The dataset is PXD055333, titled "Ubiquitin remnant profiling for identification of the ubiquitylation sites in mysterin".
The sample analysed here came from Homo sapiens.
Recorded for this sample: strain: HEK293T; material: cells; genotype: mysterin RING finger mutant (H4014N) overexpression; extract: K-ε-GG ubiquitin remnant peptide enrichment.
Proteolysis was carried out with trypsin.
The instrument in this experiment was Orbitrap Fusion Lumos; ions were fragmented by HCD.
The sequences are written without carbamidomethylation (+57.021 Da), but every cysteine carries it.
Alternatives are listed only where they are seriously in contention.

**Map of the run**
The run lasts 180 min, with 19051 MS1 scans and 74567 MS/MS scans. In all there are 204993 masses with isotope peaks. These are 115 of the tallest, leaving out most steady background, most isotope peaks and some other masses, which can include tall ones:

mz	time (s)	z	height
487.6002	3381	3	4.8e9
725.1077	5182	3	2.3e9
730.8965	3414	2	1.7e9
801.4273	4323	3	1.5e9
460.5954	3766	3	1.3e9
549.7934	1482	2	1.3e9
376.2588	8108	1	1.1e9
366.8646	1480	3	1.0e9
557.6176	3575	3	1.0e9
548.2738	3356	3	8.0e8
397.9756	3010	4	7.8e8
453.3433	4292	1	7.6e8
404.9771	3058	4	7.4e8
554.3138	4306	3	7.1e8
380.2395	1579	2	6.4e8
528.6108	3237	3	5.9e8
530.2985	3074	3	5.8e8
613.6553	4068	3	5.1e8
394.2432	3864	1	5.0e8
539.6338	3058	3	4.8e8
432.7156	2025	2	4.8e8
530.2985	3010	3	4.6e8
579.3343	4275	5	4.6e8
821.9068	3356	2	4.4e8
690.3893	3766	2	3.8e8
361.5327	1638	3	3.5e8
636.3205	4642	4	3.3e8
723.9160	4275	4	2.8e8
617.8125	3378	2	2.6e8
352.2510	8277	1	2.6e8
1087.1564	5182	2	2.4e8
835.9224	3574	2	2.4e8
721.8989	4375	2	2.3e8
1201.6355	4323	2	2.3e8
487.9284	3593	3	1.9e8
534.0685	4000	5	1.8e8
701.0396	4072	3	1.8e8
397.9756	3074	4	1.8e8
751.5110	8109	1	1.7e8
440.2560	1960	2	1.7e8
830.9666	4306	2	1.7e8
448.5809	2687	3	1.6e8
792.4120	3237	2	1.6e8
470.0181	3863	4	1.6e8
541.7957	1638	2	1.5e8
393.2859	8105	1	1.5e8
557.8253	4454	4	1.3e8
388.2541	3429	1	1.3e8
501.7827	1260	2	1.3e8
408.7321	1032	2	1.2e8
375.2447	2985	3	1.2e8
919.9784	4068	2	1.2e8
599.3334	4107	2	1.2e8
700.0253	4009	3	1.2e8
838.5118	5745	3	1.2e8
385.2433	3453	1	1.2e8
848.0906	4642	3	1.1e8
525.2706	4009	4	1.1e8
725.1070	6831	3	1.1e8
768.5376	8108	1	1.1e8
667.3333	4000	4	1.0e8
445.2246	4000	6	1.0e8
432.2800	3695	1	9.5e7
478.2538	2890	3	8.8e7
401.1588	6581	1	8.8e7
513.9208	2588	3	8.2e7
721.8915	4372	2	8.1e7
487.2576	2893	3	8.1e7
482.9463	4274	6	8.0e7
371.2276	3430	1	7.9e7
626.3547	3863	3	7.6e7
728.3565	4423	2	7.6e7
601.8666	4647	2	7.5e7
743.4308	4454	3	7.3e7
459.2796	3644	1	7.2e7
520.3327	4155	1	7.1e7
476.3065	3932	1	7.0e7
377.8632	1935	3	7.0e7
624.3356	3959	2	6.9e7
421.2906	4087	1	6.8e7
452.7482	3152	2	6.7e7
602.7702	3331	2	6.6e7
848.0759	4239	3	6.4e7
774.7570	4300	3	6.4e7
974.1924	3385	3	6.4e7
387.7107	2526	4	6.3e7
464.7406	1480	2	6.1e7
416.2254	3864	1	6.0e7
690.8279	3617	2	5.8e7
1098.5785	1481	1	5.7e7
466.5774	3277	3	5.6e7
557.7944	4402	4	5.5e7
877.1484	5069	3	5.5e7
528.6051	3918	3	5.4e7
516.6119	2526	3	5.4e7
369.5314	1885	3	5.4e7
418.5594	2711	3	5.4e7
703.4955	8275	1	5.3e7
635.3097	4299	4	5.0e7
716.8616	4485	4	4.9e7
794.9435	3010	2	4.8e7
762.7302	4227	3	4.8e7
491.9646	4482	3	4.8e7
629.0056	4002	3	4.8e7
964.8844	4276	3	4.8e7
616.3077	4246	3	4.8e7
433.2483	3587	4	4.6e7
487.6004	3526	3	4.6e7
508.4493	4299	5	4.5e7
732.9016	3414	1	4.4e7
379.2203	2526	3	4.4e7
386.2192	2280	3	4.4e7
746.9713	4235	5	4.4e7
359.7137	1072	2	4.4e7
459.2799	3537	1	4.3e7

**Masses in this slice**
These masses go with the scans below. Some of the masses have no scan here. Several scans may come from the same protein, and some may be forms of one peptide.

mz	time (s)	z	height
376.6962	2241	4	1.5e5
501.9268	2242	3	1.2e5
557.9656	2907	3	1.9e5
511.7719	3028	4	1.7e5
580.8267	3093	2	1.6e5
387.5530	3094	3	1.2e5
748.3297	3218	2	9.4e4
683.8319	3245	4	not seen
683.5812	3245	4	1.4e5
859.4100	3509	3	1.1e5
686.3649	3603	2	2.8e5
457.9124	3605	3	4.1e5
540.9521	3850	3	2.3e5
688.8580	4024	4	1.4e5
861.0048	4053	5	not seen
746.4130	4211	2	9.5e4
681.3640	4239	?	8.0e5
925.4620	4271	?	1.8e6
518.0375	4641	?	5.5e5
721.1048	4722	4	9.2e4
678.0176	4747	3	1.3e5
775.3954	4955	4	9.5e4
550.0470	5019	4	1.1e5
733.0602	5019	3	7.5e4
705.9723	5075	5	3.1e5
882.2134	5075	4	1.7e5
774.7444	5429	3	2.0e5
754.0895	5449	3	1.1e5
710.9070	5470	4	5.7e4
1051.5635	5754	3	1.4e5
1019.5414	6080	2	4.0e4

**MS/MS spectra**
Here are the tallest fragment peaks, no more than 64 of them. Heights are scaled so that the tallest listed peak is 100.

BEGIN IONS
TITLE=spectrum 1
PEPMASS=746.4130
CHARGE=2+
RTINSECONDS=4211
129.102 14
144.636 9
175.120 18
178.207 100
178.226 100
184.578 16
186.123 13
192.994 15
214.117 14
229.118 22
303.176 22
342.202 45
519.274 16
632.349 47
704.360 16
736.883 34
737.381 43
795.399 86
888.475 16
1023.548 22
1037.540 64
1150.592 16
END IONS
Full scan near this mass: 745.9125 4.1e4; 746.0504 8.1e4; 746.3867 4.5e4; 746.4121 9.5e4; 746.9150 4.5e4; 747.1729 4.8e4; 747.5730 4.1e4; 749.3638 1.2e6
Peak assignments:
- y(1)+, 175.120
- b(2)+, 229.118
- y(2)+, 303.176
- b(3)+, 342.202
- y(7)++, 519.274
- y(6)+, 795.399
- y(7)+, 1037.540
Ranking: {"LDLLK(gg)YSLEQR": 0.99}
Source protein: Serine/threonine-protein kinase N2 (PKN2, Q16513)

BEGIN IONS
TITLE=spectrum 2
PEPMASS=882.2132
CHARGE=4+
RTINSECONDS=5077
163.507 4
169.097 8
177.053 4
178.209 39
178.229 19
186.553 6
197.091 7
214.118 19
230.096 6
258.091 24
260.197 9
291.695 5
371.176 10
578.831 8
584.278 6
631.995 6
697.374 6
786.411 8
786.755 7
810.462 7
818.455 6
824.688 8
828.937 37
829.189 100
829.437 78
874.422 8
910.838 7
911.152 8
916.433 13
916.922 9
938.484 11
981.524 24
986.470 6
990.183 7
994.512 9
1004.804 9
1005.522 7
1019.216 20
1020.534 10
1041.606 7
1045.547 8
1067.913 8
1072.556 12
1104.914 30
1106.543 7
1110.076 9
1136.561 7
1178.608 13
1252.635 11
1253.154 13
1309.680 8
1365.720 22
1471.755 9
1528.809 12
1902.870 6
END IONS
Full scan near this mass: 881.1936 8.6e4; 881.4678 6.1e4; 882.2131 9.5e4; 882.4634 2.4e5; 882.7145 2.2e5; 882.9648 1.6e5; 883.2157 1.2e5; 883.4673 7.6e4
Peak assignments:
- b(2)-NH3+, 197.091
- b(2)+, 214.118
- y(2)+, 260.197
- internal PCI, 371.176
- y(10)++, 578.831
- b(5)+, 584.278
- y(17)+++, 697.374
- y(28)++++, 828.937
- y(28)++++ isotope, 829.189
- y(28)++++ 2nd isotope, 829.437
- y(15)++, 938.484
- y(25)+++, 981.524
- y(26)+++, 1019.216
- y(9)+, 1041.606
- y(17)++, 1045.547
- y(27)+++, 1072.556
- y(28)+++, 1104.914
- y(18)++, 1110.076
- y(19)++, 1178.608
- b(25)++, 1471.755
Ranking: {"VNPCIGGVILFHETLYQK(gg)ADDGRPFPQVIK": 0.90}
Source protein: Fructose-bisphosphate aldolase A (ALDOA, P04075)

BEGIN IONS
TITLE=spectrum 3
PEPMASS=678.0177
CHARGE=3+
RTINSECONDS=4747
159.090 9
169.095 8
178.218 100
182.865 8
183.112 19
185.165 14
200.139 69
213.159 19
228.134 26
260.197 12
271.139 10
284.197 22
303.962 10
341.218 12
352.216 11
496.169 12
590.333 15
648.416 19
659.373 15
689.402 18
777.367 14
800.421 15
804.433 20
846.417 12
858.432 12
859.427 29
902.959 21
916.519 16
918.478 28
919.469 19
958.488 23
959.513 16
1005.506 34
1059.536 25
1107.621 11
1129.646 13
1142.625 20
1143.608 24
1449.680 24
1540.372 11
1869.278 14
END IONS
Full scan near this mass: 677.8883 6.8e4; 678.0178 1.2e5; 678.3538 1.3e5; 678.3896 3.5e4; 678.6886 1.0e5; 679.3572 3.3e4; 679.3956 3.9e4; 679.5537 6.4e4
Peak assignments:
- a(2)+, 200.139
- b(2)+, 228.134
- y(2)+, 260.197
- internal AVL, 284.197
- b(3)+, 341.218
- y(5)+, 590.333
- y(6)+, 689.402
- y(7)+, 804.433
- y(14)++, 846.417
- y(15)++, 902.959
- y(8)+, 918.478
- y(16)++, 959.513
- y(9)+, 1005.506
- y(13)+, 1449.680
Ranking: {"NLLK(gg)TDDLSNDVCAVLK": 0.99}
Source protein: Serine/threonine-protein kinase N2 (PKN2, Q16513)

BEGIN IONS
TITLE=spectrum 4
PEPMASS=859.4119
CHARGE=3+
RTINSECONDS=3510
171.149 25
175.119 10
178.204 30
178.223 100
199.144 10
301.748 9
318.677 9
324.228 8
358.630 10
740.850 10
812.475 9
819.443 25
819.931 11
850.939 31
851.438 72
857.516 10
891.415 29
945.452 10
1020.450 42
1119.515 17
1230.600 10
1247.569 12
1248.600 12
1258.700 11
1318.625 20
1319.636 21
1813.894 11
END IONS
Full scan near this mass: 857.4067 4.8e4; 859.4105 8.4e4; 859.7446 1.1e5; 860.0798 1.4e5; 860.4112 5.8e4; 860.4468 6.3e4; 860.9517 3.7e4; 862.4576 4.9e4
Peak assignments:
- a(2)+, 171.149
- y(1)+, 175.119
- b(2)+, 199.144
- y(7)+, 891.415
- y(8)+, 1020.450
- y(9)+, 1119.515
- y(10)+, 1247.569
- y(11)+, 1318.625
- y(11)+ isotope, 1319.636
Ranking: {"VVDQACTLEK(gg)AQVESCQLNNR": 0.90}
Source protein: Outer kinetochore KNL1 complex subunit KNL1 (KNL1, Q8NG31)

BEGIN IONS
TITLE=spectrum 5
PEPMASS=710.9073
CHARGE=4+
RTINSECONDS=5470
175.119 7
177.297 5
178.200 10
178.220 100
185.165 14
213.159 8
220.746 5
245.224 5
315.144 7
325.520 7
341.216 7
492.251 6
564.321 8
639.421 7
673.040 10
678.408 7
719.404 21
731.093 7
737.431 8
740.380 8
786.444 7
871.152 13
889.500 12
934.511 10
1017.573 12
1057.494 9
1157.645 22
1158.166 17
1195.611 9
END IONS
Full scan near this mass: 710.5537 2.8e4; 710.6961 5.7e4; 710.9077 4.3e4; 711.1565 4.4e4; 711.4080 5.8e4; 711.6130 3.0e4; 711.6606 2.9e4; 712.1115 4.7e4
Peak assignments:
- y(1)+, 175.119
- a(2)+, 185.165
- b(2)+, 213.159
- b(3)+, 341.216
- y(7)+, 719.404
- y(9)+, 889.500
- y(21)++, 1157.645
Ranking: {"IVQWPAITYKPLLDK(gg)AGLGSITSVR": 0.65, "IVQWPAITYK(gg)PLLDKAGLGSITSVR": 0.25}
These differ only in where the modification sits.
Source protein: Lysine-specific demethylase 3A (KDM3A, Q9Y4C1)

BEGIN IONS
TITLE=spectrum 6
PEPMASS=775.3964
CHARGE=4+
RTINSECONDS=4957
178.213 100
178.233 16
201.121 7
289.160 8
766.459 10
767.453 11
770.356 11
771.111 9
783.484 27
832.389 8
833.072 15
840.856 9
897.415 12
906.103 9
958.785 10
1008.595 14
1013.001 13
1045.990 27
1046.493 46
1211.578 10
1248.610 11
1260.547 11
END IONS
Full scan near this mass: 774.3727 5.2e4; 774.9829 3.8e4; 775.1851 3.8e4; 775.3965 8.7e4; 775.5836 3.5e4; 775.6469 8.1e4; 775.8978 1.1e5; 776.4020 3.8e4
Peak assignments:
- y(2)+, 289.160
- b(7)+, 766.459
- y(13)++, 840.856
- y(14)++, 897.415
- b(8)+, 1008.595
- y(17)++, 1045.990
- y(17)++ isotope, 1046.493
- y(9)+, 1260.547
Ranking: {"RPQGLTIK(gg)PSILGFDTPHYWLCDNR": 0.90}
Source protein: Lysine-specific demethylase 3A (KDM3A, Q9Y4C1)

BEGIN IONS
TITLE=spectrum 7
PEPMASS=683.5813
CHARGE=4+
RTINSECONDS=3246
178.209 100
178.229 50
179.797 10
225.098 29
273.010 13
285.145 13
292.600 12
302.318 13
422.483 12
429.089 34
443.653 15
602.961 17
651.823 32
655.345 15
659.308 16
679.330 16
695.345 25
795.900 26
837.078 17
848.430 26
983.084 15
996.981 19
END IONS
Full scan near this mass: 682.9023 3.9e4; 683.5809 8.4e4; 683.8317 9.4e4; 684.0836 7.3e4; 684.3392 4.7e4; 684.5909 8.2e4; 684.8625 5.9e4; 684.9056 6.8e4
Peak assignments:
- b(2)+, 225.098
- y(11)++, 651.823
- p-NH3++++, 679.330
- y(12)++, 695.345
- y(7)+, 848.430
Ranking: {"SHTTALECK(gg)TVSPDEITTRPMDK": 0.60}
Source protein: Outer kinetochore KNL1 complex subunit KNL1 (KNL1, Q8NG31), if the peptide is right

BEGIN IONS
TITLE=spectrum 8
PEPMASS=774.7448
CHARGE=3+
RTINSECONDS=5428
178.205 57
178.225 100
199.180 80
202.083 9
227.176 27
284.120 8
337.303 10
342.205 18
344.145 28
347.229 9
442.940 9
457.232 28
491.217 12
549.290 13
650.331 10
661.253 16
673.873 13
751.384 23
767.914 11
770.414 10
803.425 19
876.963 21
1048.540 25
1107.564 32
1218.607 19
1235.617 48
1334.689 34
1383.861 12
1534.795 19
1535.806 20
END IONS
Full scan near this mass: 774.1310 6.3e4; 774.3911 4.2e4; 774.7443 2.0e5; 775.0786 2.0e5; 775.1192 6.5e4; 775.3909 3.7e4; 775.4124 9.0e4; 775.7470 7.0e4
Peak assignments:
- a(2)+, 199.180
- b(2)+, 227.176
- b(3)+, 342.205
- internal LDD, 344.145
- y(3)+, 347.229
- b(4)+, 457.232
- internal DDIF, 491.217
- y(5)+, 549.290
- y(6)+, 650.331
- y(7)+, 751.384
- y(13)++, 767.914
- b(7)-H2O+, 770.414
- y(14)++, 803.425
- y(15)++, 876.963
- y(18)++, 1048.540
- y(9)+, 1107.564
- y(10)-NH3+, 1218.607
- y(10)+, 1235.617
- y(11)+, 1334.689
- y(13)+, 1534.795
- y(13)+ isotope, 1535.806
Ranking: {"ILDDIFASLVQNK(gg)TTSDLSK": 0.99}
Source protein: Lysine-specific demethylase 3A (KDM3A, Q9Y4C1)

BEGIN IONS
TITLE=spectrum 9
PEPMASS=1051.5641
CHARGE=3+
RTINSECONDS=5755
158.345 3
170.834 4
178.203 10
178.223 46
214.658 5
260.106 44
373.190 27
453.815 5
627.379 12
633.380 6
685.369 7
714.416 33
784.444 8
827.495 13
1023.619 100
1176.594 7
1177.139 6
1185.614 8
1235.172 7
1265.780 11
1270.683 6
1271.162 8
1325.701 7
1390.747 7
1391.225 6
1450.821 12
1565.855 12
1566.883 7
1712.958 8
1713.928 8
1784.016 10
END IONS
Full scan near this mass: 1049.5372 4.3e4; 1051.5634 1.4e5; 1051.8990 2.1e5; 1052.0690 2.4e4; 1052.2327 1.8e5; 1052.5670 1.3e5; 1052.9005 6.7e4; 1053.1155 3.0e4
Peak assignments:
- b(2)+, 260.106
- b(3)+, 373.190
- y(5)+, 627.379
- y(10)++, 633.380
- b(6)+, 685.369
- y(6)+, 714.416
- b(7)+, 784.444
- y(7)+, 827.495
- y(9)+, 1023.619
- y(20)-NH3++, 1176.594
- y(23)-NH3++, 1325.701
- y(24)++, 1390.747
- y(12)+, 1450.821
- y(13)+, 1565.855
- y(14)+, 1712.958
Ranking: {"MQILQAVQTNELAFDNAK(gg)PVISPLELR": 0.90}
Source protein: Serine/threonine-protein kinase N2 (PKN2, Q16513)

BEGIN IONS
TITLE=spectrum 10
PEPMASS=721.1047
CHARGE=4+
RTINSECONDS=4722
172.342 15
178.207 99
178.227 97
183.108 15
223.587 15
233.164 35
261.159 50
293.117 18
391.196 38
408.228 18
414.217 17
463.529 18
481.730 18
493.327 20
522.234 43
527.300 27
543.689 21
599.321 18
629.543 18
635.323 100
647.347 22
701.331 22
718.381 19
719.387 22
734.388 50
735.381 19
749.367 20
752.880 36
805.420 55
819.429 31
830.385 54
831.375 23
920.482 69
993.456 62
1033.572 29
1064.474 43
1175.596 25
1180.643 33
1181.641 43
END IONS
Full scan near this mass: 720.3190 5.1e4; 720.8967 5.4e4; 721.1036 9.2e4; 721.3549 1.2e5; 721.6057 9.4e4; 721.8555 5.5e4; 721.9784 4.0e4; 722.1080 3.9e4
Peak assignments:
- y(3)+, 391.196
- b(3)+, 414.217
- y(4)+, 522.234
- b(4)+, 527.300
- y(5)+, 635.323
- y(6)+, 734.388
- y(12)++, 752.880
- y(7)+, 805.420
- b(7)+, 830.385
- b(8)+, 993.456
- b(9)+, 1064.474
Ranking: {"LHYIMGDYAEALSNQQK(gg)AVLMSER": 0.90}
Source protein: Clustered mitochondria protein homolog (CLUH, O75153)

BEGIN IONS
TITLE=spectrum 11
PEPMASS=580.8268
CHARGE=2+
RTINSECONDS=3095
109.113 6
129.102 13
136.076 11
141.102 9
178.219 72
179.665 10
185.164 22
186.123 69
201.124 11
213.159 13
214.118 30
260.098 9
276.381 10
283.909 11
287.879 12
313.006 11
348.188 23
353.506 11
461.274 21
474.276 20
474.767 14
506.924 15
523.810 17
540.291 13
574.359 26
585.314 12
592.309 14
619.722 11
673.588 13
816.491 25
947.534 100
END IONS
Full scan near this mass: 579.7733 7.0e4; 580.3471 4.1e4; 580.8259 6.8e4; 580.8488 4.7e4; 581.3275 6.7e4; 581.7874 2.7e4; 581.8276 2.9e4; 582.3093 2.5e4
Peak assignments:
- y(1)-H2O+, 129.102
- a(2)+, 186.123
- b(2)+, 214.118
- y(4)+, 348.188
- y(5)+, 461.274
- y(8)++, 474.276
- y(9)++, 523.810
- y(6)+, 574.359
- y(7)+, 816.491
- y(8)+, 947.534
Ranking: {"NVMK(gg)LLGSGK": 0.99}
Source protein: Serine/threonine-protein kinase N2 (PKN2, Q16513)

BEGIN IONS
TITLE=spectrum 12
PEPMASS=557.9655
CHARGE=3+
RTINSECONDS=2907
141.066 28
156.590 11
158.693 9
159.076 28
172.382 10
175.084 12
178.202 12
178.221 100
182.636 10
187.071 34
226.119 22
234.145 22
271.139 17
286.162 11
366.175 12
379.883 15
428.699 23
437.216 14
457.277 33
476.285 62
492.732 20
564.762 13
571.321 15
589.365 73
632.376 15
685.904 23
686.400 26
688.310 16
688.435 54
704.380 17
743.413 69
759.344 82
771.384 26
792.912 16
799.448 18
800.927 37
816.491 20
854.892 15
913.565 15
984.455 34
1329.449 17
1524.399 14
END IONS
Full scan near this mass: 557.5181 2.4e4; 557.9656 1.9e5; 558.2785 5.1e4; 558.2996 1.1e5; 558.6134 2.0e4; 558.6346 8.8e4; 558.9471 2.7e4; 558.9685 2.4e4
Peak assignments:
- a(2)+, 159.076
- b(2)+, 187.071
- internal PQ, 226.119
- y(2)+, 234.145
- b(8)++, 428.699
- y(7)++, 457.277
- y(3)+, 476.285
- b(9)++, 492.732
- y(4)+, 589.365
- y(11)++, 685.904
- y(11)++ isotope, 686.400
- y(5)+, 688.435
- y(12)++, 743.413
- b(7)+, 759.344
- y(13)++, 800.927
- y(6)+, 816.491
- b(9)+, 984.455
Ranking: {"ADDGRPFPQVIK(gg)SK": 0.80, "ADDGRPFPQVIKSK(gg)": 0.20}
These differ only in where the modification sits.
Source protein: Fructose-bisphosphate aldolase A (ALDOA, P04075)

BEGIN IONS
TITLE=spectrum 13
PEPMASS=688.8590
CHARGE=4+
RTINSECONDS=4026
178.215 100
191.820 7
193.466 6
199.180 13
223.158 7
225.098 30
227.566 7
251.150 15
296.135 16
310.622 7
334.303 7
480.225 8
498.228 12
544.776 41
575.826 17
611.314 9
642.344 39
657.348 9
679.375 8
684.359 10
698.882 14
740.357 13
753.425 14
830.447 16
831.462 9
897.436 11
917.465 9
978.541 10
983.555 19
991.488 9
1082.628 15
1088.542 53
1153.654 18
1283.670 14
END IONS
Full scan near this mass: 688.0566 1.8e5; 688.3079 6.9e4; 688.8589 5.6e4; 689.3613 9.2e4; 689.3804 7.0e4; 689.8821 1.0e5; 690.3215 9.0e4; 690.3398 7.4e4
Peak assignments:
- b(2)+, 225.098
- b(5)-H2O+, 480.225
- b(5)+, 498.228
- b(6)+, 611.314
- y(11)++, 642.344
- p-H2O++++, 684.359
- y(12)++, 698.882
- b(7)+, 740.357
- y(7)+, 830.447
- y(11)+, 1283.670
Ranking: {"SHTTALECK(gg)TLLPNEIAIRPMDK": 0.90}
Source protein: Outer kinetochore KNL1 complex subunit KNL1 (KNL1, Q8NG31)

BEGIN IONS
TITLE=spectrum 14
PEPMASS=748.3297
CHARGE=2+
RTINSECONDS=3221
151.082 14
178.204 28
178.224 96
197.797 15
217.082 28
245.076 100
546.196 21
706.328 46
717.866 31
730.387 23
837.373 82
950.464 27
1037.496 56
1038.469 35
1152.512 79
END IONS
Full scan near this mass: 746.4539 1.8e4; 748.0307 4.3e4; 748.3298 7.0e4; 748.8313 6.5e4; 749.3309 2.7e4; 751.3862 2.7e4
Peak assignments:
- a(2)+, 217.082
- b(2)+, 245.076
- b(5)+, 546.196
- y(4)+, 706.328
- y(5)+, 837.373
- y(6)+, 950.464
- y(7)+, 1037.496
- y(8)+, 1152.512
Ranking: {"DEVDSLMCEK(gg)R": 0.99}
Source protein: Serine/threonine-protein kinase N2 (PKN2, Q16513)

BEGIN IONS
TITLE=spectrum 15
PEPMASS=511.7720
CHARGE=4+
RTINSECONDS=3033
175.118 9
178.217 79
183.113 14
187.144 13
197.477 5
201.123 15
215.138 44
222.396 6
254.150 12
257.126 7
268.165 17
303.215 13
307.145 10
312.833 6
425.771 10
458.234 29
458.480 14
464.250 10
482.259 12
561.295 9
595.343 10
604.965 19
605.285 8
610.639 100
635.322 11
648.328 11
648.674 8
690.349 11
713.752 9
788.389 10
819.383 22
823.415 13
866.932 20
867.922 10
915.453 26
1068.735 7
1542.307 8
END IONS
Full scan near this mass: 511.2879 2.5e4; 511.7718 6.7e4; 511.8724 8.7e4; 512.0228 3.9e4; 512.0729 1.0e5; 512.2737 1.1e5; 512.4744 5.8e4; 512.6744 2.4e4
Peak assignments: no assignments
Ranking: not identified

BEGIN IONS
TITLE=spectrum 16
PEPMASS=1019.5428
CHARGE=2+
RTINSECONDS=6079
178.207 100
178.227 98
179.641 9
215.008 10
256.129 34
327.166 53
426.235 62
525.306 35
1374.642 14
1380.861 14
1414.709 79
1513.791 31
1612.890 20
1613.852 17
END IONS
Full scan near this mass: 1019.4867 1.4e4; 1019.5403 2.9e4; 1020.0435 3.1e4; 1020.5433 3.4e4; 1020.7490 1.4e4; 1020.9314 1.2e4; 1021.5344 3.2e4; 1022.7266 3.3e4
Peak assignments:
- b(3)+, 256.129
- b(4)+, 327.166
- b(5)+, 426.235
- b(6)+, 525.306
- y(10)+, 1414.709
- y(11)+, 1513.791
Ranking: {"(ac)-AAAAVVVPAEWIK(gg)NWEK": 0.75, "(ac)-AAAAVVVPAEWIKNWEK(gg)": 0.15}
These differ only in where the modification sits.
Source protein: THO complex subunit 2 (THOC2, Q8NI27)

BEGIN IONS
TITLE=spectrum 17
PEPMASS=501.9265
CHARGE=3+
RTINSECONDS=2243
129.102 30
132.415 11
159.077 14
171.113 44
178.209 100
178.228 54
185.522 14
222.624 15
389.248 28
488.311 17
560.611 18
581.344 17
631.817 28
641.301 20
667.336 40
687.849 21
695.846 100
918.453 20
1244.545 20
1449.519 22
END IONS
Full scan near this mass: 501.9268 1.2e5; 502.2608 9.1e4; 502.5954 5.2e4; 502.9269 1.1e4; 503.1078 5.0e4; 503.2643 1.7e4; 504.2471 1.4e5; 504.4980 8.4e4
Peak assignments:
- y(1)-H2O+, 129.102
- internal AS, 159.077
- b(2)+, 171.113
- y(2)+, 389.248
- y(10)++, 631.817
- y(11)++, 667.336
- y(12)++, 695.846
- y(7)+, 918.453
Ranking: {"LGASEKDAEDVK(gg)K": 0.98}
Source protein: Serine/threonine-protein kinase N2 (PKN2, Q16513)

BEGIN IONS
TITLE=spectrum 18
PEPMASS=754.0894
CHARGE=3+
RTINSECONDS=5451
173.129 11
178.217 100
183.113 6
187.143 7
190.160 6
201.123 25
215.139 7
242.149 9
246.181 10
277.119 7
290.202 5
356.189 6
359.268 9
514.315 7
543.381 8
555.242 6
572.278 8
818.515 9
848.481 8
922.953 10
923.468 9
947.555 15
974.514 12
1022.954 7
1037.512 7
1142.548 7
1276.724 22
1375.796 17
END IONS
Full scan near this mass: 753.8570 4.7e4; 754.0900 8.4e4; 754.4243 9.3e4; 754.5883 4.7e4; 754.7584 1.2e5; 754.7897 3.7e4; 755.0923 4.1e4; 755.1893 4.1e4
Peak assignments:
- a(2)+, 173.129
- b(2)-H2O+, 183.113
- b(2)+, 201.123
- y(2)+, 246.181
- y(3)+, 359.268
- y(5)+, 543.381
- y(7)+, 818.515
- y(8)+, 947.555
- y(10)+, 1276.724
- y(11)+, 1375.796
Ranking: {"LSLTDNQIVSK(gg)EFQALIVK": 0.90}
Source protein: Lysine-specific demethylase 3A (KDM3A, Q9Y4C1)

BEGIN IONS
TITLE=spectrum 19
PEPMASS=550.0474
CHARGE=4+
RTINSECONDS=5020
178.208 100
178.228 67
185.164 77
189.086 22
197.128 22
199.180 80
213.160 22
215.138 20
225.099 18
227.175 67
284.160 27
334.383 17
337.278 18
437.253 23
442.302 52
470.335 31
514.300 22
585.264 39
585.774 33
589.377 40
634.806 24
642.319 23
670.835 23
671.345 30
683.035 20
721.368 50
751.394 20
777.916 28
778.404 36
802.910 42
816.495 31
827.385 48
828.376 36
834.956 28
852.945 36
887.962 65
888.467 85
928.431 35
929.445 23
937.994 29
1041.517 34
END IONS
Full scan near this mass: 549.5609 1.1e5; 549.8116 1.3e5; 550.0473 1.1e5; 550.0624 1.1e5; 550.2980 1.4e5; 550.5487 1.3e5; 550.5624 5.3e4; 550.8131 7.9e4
Peak assignments:
- y(4)+, 442.302
- b(9)++, 585.264
- y(5)+, 589.377
- b(10)++, 634.806
- b(6)-H2O+, 778.404
- y(7)+, 816.495
Ranking: {"HK(gg)PAFTEEDVLNIFPVVK": 0.90}
Source protein: Clustered mitochondria protein homolog (CLUH, O75153)

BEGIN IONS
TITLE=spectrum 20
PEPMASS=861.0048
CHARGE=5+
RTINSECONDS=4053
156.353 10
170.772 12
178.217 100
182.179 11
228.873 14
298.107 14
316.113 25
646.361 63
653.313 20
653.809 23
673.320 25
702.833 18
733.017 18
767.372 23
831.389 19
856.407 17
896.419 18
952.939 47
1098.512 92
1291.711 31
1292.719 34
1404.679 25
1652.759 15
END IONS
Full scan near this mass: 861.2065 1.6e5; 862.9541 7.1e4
Peak assignments: no assignments
Ranking: no confident match

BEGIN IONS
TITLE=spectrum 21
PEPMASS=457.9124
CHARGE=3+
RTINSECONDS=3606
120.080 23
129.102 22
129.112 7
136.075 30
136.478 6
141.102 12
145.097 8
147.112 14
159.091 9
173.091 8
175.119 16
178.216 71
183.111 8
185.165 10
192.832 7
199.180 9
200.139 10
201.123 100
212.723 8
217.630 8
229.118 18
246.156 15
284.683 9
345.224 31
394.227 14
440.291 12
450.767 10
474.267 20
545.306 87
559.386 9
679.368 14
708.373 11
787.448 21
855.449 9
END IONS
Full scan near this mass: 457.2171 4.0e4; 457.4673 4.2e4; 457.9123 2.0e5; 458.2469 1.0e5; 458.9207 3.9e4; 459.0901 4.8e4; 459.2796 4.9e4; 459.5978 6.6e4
Peak assignments:
- immonium R, 129.112
- y(1)+, 175.119
- a(2)+, 201.123
- b(2)+, 229.118
- y(2)+, 246.156
- y(3)+, 345.224
- y(6)++, 394.227
- y(7)++, 450.767
- y(4)+, 474.267
- y(5)+, 545.306
- y(6)+, 787.448
Ranking: {"DLENLK(gg)AEVAR": 0.99}
Source protein: Clustered mitochondria protein homolog (CLUH, O75153)

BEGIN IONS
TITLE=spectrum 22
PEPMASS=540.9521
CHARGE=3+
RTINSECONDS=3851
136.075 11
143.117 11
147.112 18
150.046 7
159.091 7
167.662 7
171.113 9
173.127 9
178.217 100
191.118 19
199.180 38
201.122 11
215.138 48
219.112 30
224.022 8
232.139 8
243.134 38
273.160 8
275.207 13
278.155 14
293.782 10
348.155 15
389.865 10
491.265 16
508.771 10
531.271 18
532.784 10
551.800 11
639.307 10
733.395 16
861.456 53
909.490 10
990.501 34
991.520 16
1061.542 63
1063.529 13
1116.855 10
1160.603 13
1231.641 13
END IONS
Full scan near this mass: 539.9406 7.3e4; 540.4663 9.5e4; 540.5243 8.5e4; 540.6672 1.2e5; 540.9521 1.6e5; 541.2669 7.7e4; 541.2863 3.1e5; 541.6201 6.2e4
Peak assignments:
- internal AV-CO, 143.117
- y(1)+, 147.112
- internal AV, 171.113
- internal FA-CO, 191.118
- a(2)+, 215.138
- internal FA, 219.112
- b(2)+, 243.134
- y(2)+, 278.155
- internal EFA, 348.155
- y(4)+, 491.265
- y(9)++, 531.271
- y(5)+, 733.395
- y(7)+, 861.456
- y(8)+, 990.501
- y(9)+, 1061.542
- y(10)+, 1160.603
- y(11)+, 1231.641
Ranking: {"IEFAVAEGAK(gg)NVMK": 0.99}
Source protein: Serine/threonine-protein kinase N2 (PKN2, Q16513)

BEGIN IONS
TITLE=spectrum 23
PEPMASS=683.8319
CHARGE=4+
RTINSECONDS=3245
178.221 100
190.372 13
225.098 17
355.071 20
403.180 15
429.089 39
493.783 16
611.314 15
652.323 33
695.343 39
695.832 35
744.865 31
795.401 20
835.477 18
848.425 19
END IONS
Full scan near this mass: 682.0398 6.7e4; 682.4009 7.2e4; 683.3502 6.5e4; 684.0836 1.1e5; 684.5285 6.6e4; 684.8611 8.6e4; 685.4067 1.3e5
Peak assignments:
- b(2)+, 225.098
- b(6)+, 611.314
- y(12)++, 695.343
- y(13)++, 744.865
- y(14)++, 795.401
- y(7)+, 848.425
Ranking: {"SHTTALECK(gg)TVSPDEITTRPMDK via the M+1 peak": 0.90}
Source protein: Outer kinetochore KNL1 complex subunit KNL1 (KNL1, Q8NG31)

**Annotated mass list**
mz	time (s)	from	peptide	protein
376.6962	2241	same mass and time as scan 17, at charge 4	LGASEKDAEDVK(gg)K	PKN2
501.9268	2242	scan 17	LGASEKDAEDVK(gg)K	PKN2
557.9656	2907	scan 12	ADDGRPFPQVIK(gg)SK (site uncertain)	ALDOA
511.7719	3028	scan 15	unknown	-
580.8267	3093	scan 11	NVMK(gg)LLGSGK	PKN2
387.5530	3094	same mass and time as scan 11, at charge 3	NVMK(gg)LLGSGK	PKN2
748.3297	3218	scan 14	DEVDSLMCEK(gg)R	PKN2
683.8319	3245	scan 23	SHTTALECK(gg)TVSPDEITTRPMDK via the M+1 peak	KNL1
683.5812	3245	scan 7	SHTTALECK(gg)TVSPDEITTRPMDK (uncertain)	KNL1, if the peptide is right
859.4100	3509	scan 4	VVDQACTLEK(gg)AQVESCQLNNR	KNL1
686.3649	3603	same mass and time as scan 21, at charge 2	DLENLK(gg)AEVAR	CLUH
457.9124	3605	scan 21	DLENLK(gg)AEVAR	CLUH
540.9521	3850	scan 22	IEFAVAEGAK(gg)NVMK	PKN2
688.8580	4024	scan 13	SHTTALECK(gg)TLLPNEIAIRPMDK	KNL1
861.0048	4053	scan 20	unknown	-
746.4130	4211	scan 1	LDLLK(gg)YSLEQR	PKN2
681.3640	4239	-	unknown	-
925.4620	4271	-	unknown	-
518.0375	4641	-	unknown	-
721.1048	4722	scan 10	LHYIMGDYAEALSNQQK(gg)AVLMSER	CLUH
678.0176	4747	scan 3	NLLK(gg)TDDLSNDVCAVLK	PKN2
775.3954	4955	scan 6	RPQGLTIK(gg)PSILGFDTPHYWLCDNR	KDM3A
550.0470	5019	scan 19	HK(gg)PAFTEEDVLNIFPVVK	CLUH
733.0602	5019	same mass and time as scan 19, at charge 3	HK(gg)PAFTEEDVLNIFPVVK	CLUH
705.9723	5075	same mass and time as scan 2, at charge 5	VNPCIGGVILFHETLYQK(gg)ADDGRPFPQVIK	ALDOA
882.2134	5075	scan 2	VNPCIGGVILFHETLYQK(gg)ADDGRPFPQVIK	ALDOA
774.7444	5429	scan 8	ILDDIFASLVQNK(gg)TTSDLSK	KDM3A
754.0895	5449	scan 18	LSLTDNQIVSK(gg)EFQALIVK	KDM3A
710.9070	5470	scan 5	IVQWPAITYKPLLDK(gg)AGLGSITSVR (site uncertain)	KDM3A
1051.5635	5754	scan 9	MQILQAVQTNELAFDNAK(gg)PVISPLELR	PKN2
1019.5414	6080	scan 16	(ac)-AAAAVVVPAEWIK(gg)NWEK (site uncertain)	THOC2

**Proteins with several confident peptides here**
- Scans 1, 3, 9, 11, 14, 17 and 22: 7 peptides of Serine/threonine-protein kinase N2 (PKN2, Q16513). These scans cover residues 192-218, 228-247, 268-278, 382-398, 697-707 and 900-912 of its 984 residues.
- Scans 2 and 12: 2 peptides of Fructose-bisphosphate aldolase A (ALDOA, P04075). These scans cover residues 70-101 of its 364 residues.
- Scans 4, 13 and 23: 3 peptides of Outer kinetochore KNL1 complex subunit KNL1 (KNL1, Q8NG31). These scans cover residues 945-967, 1157-1179 and 1286-1306 of its 2342 residues. Scan 7 may belong here too.
- Scans 5, 6, 8 and 18: 4 peptides of Lysine-specific demethylase 3A (KDM3A, Q9Y4C1). These scans cover residues 108-132, 158-176 and 906-950 of its 1321 residues.
- Scans 10, 19 and 21: 3 peptides of Clustered mitochondria protein homolog (CLUH, O75153). These scans cover residues 952-969, 1029-1052 and 1252-1262 of its 1309 residues.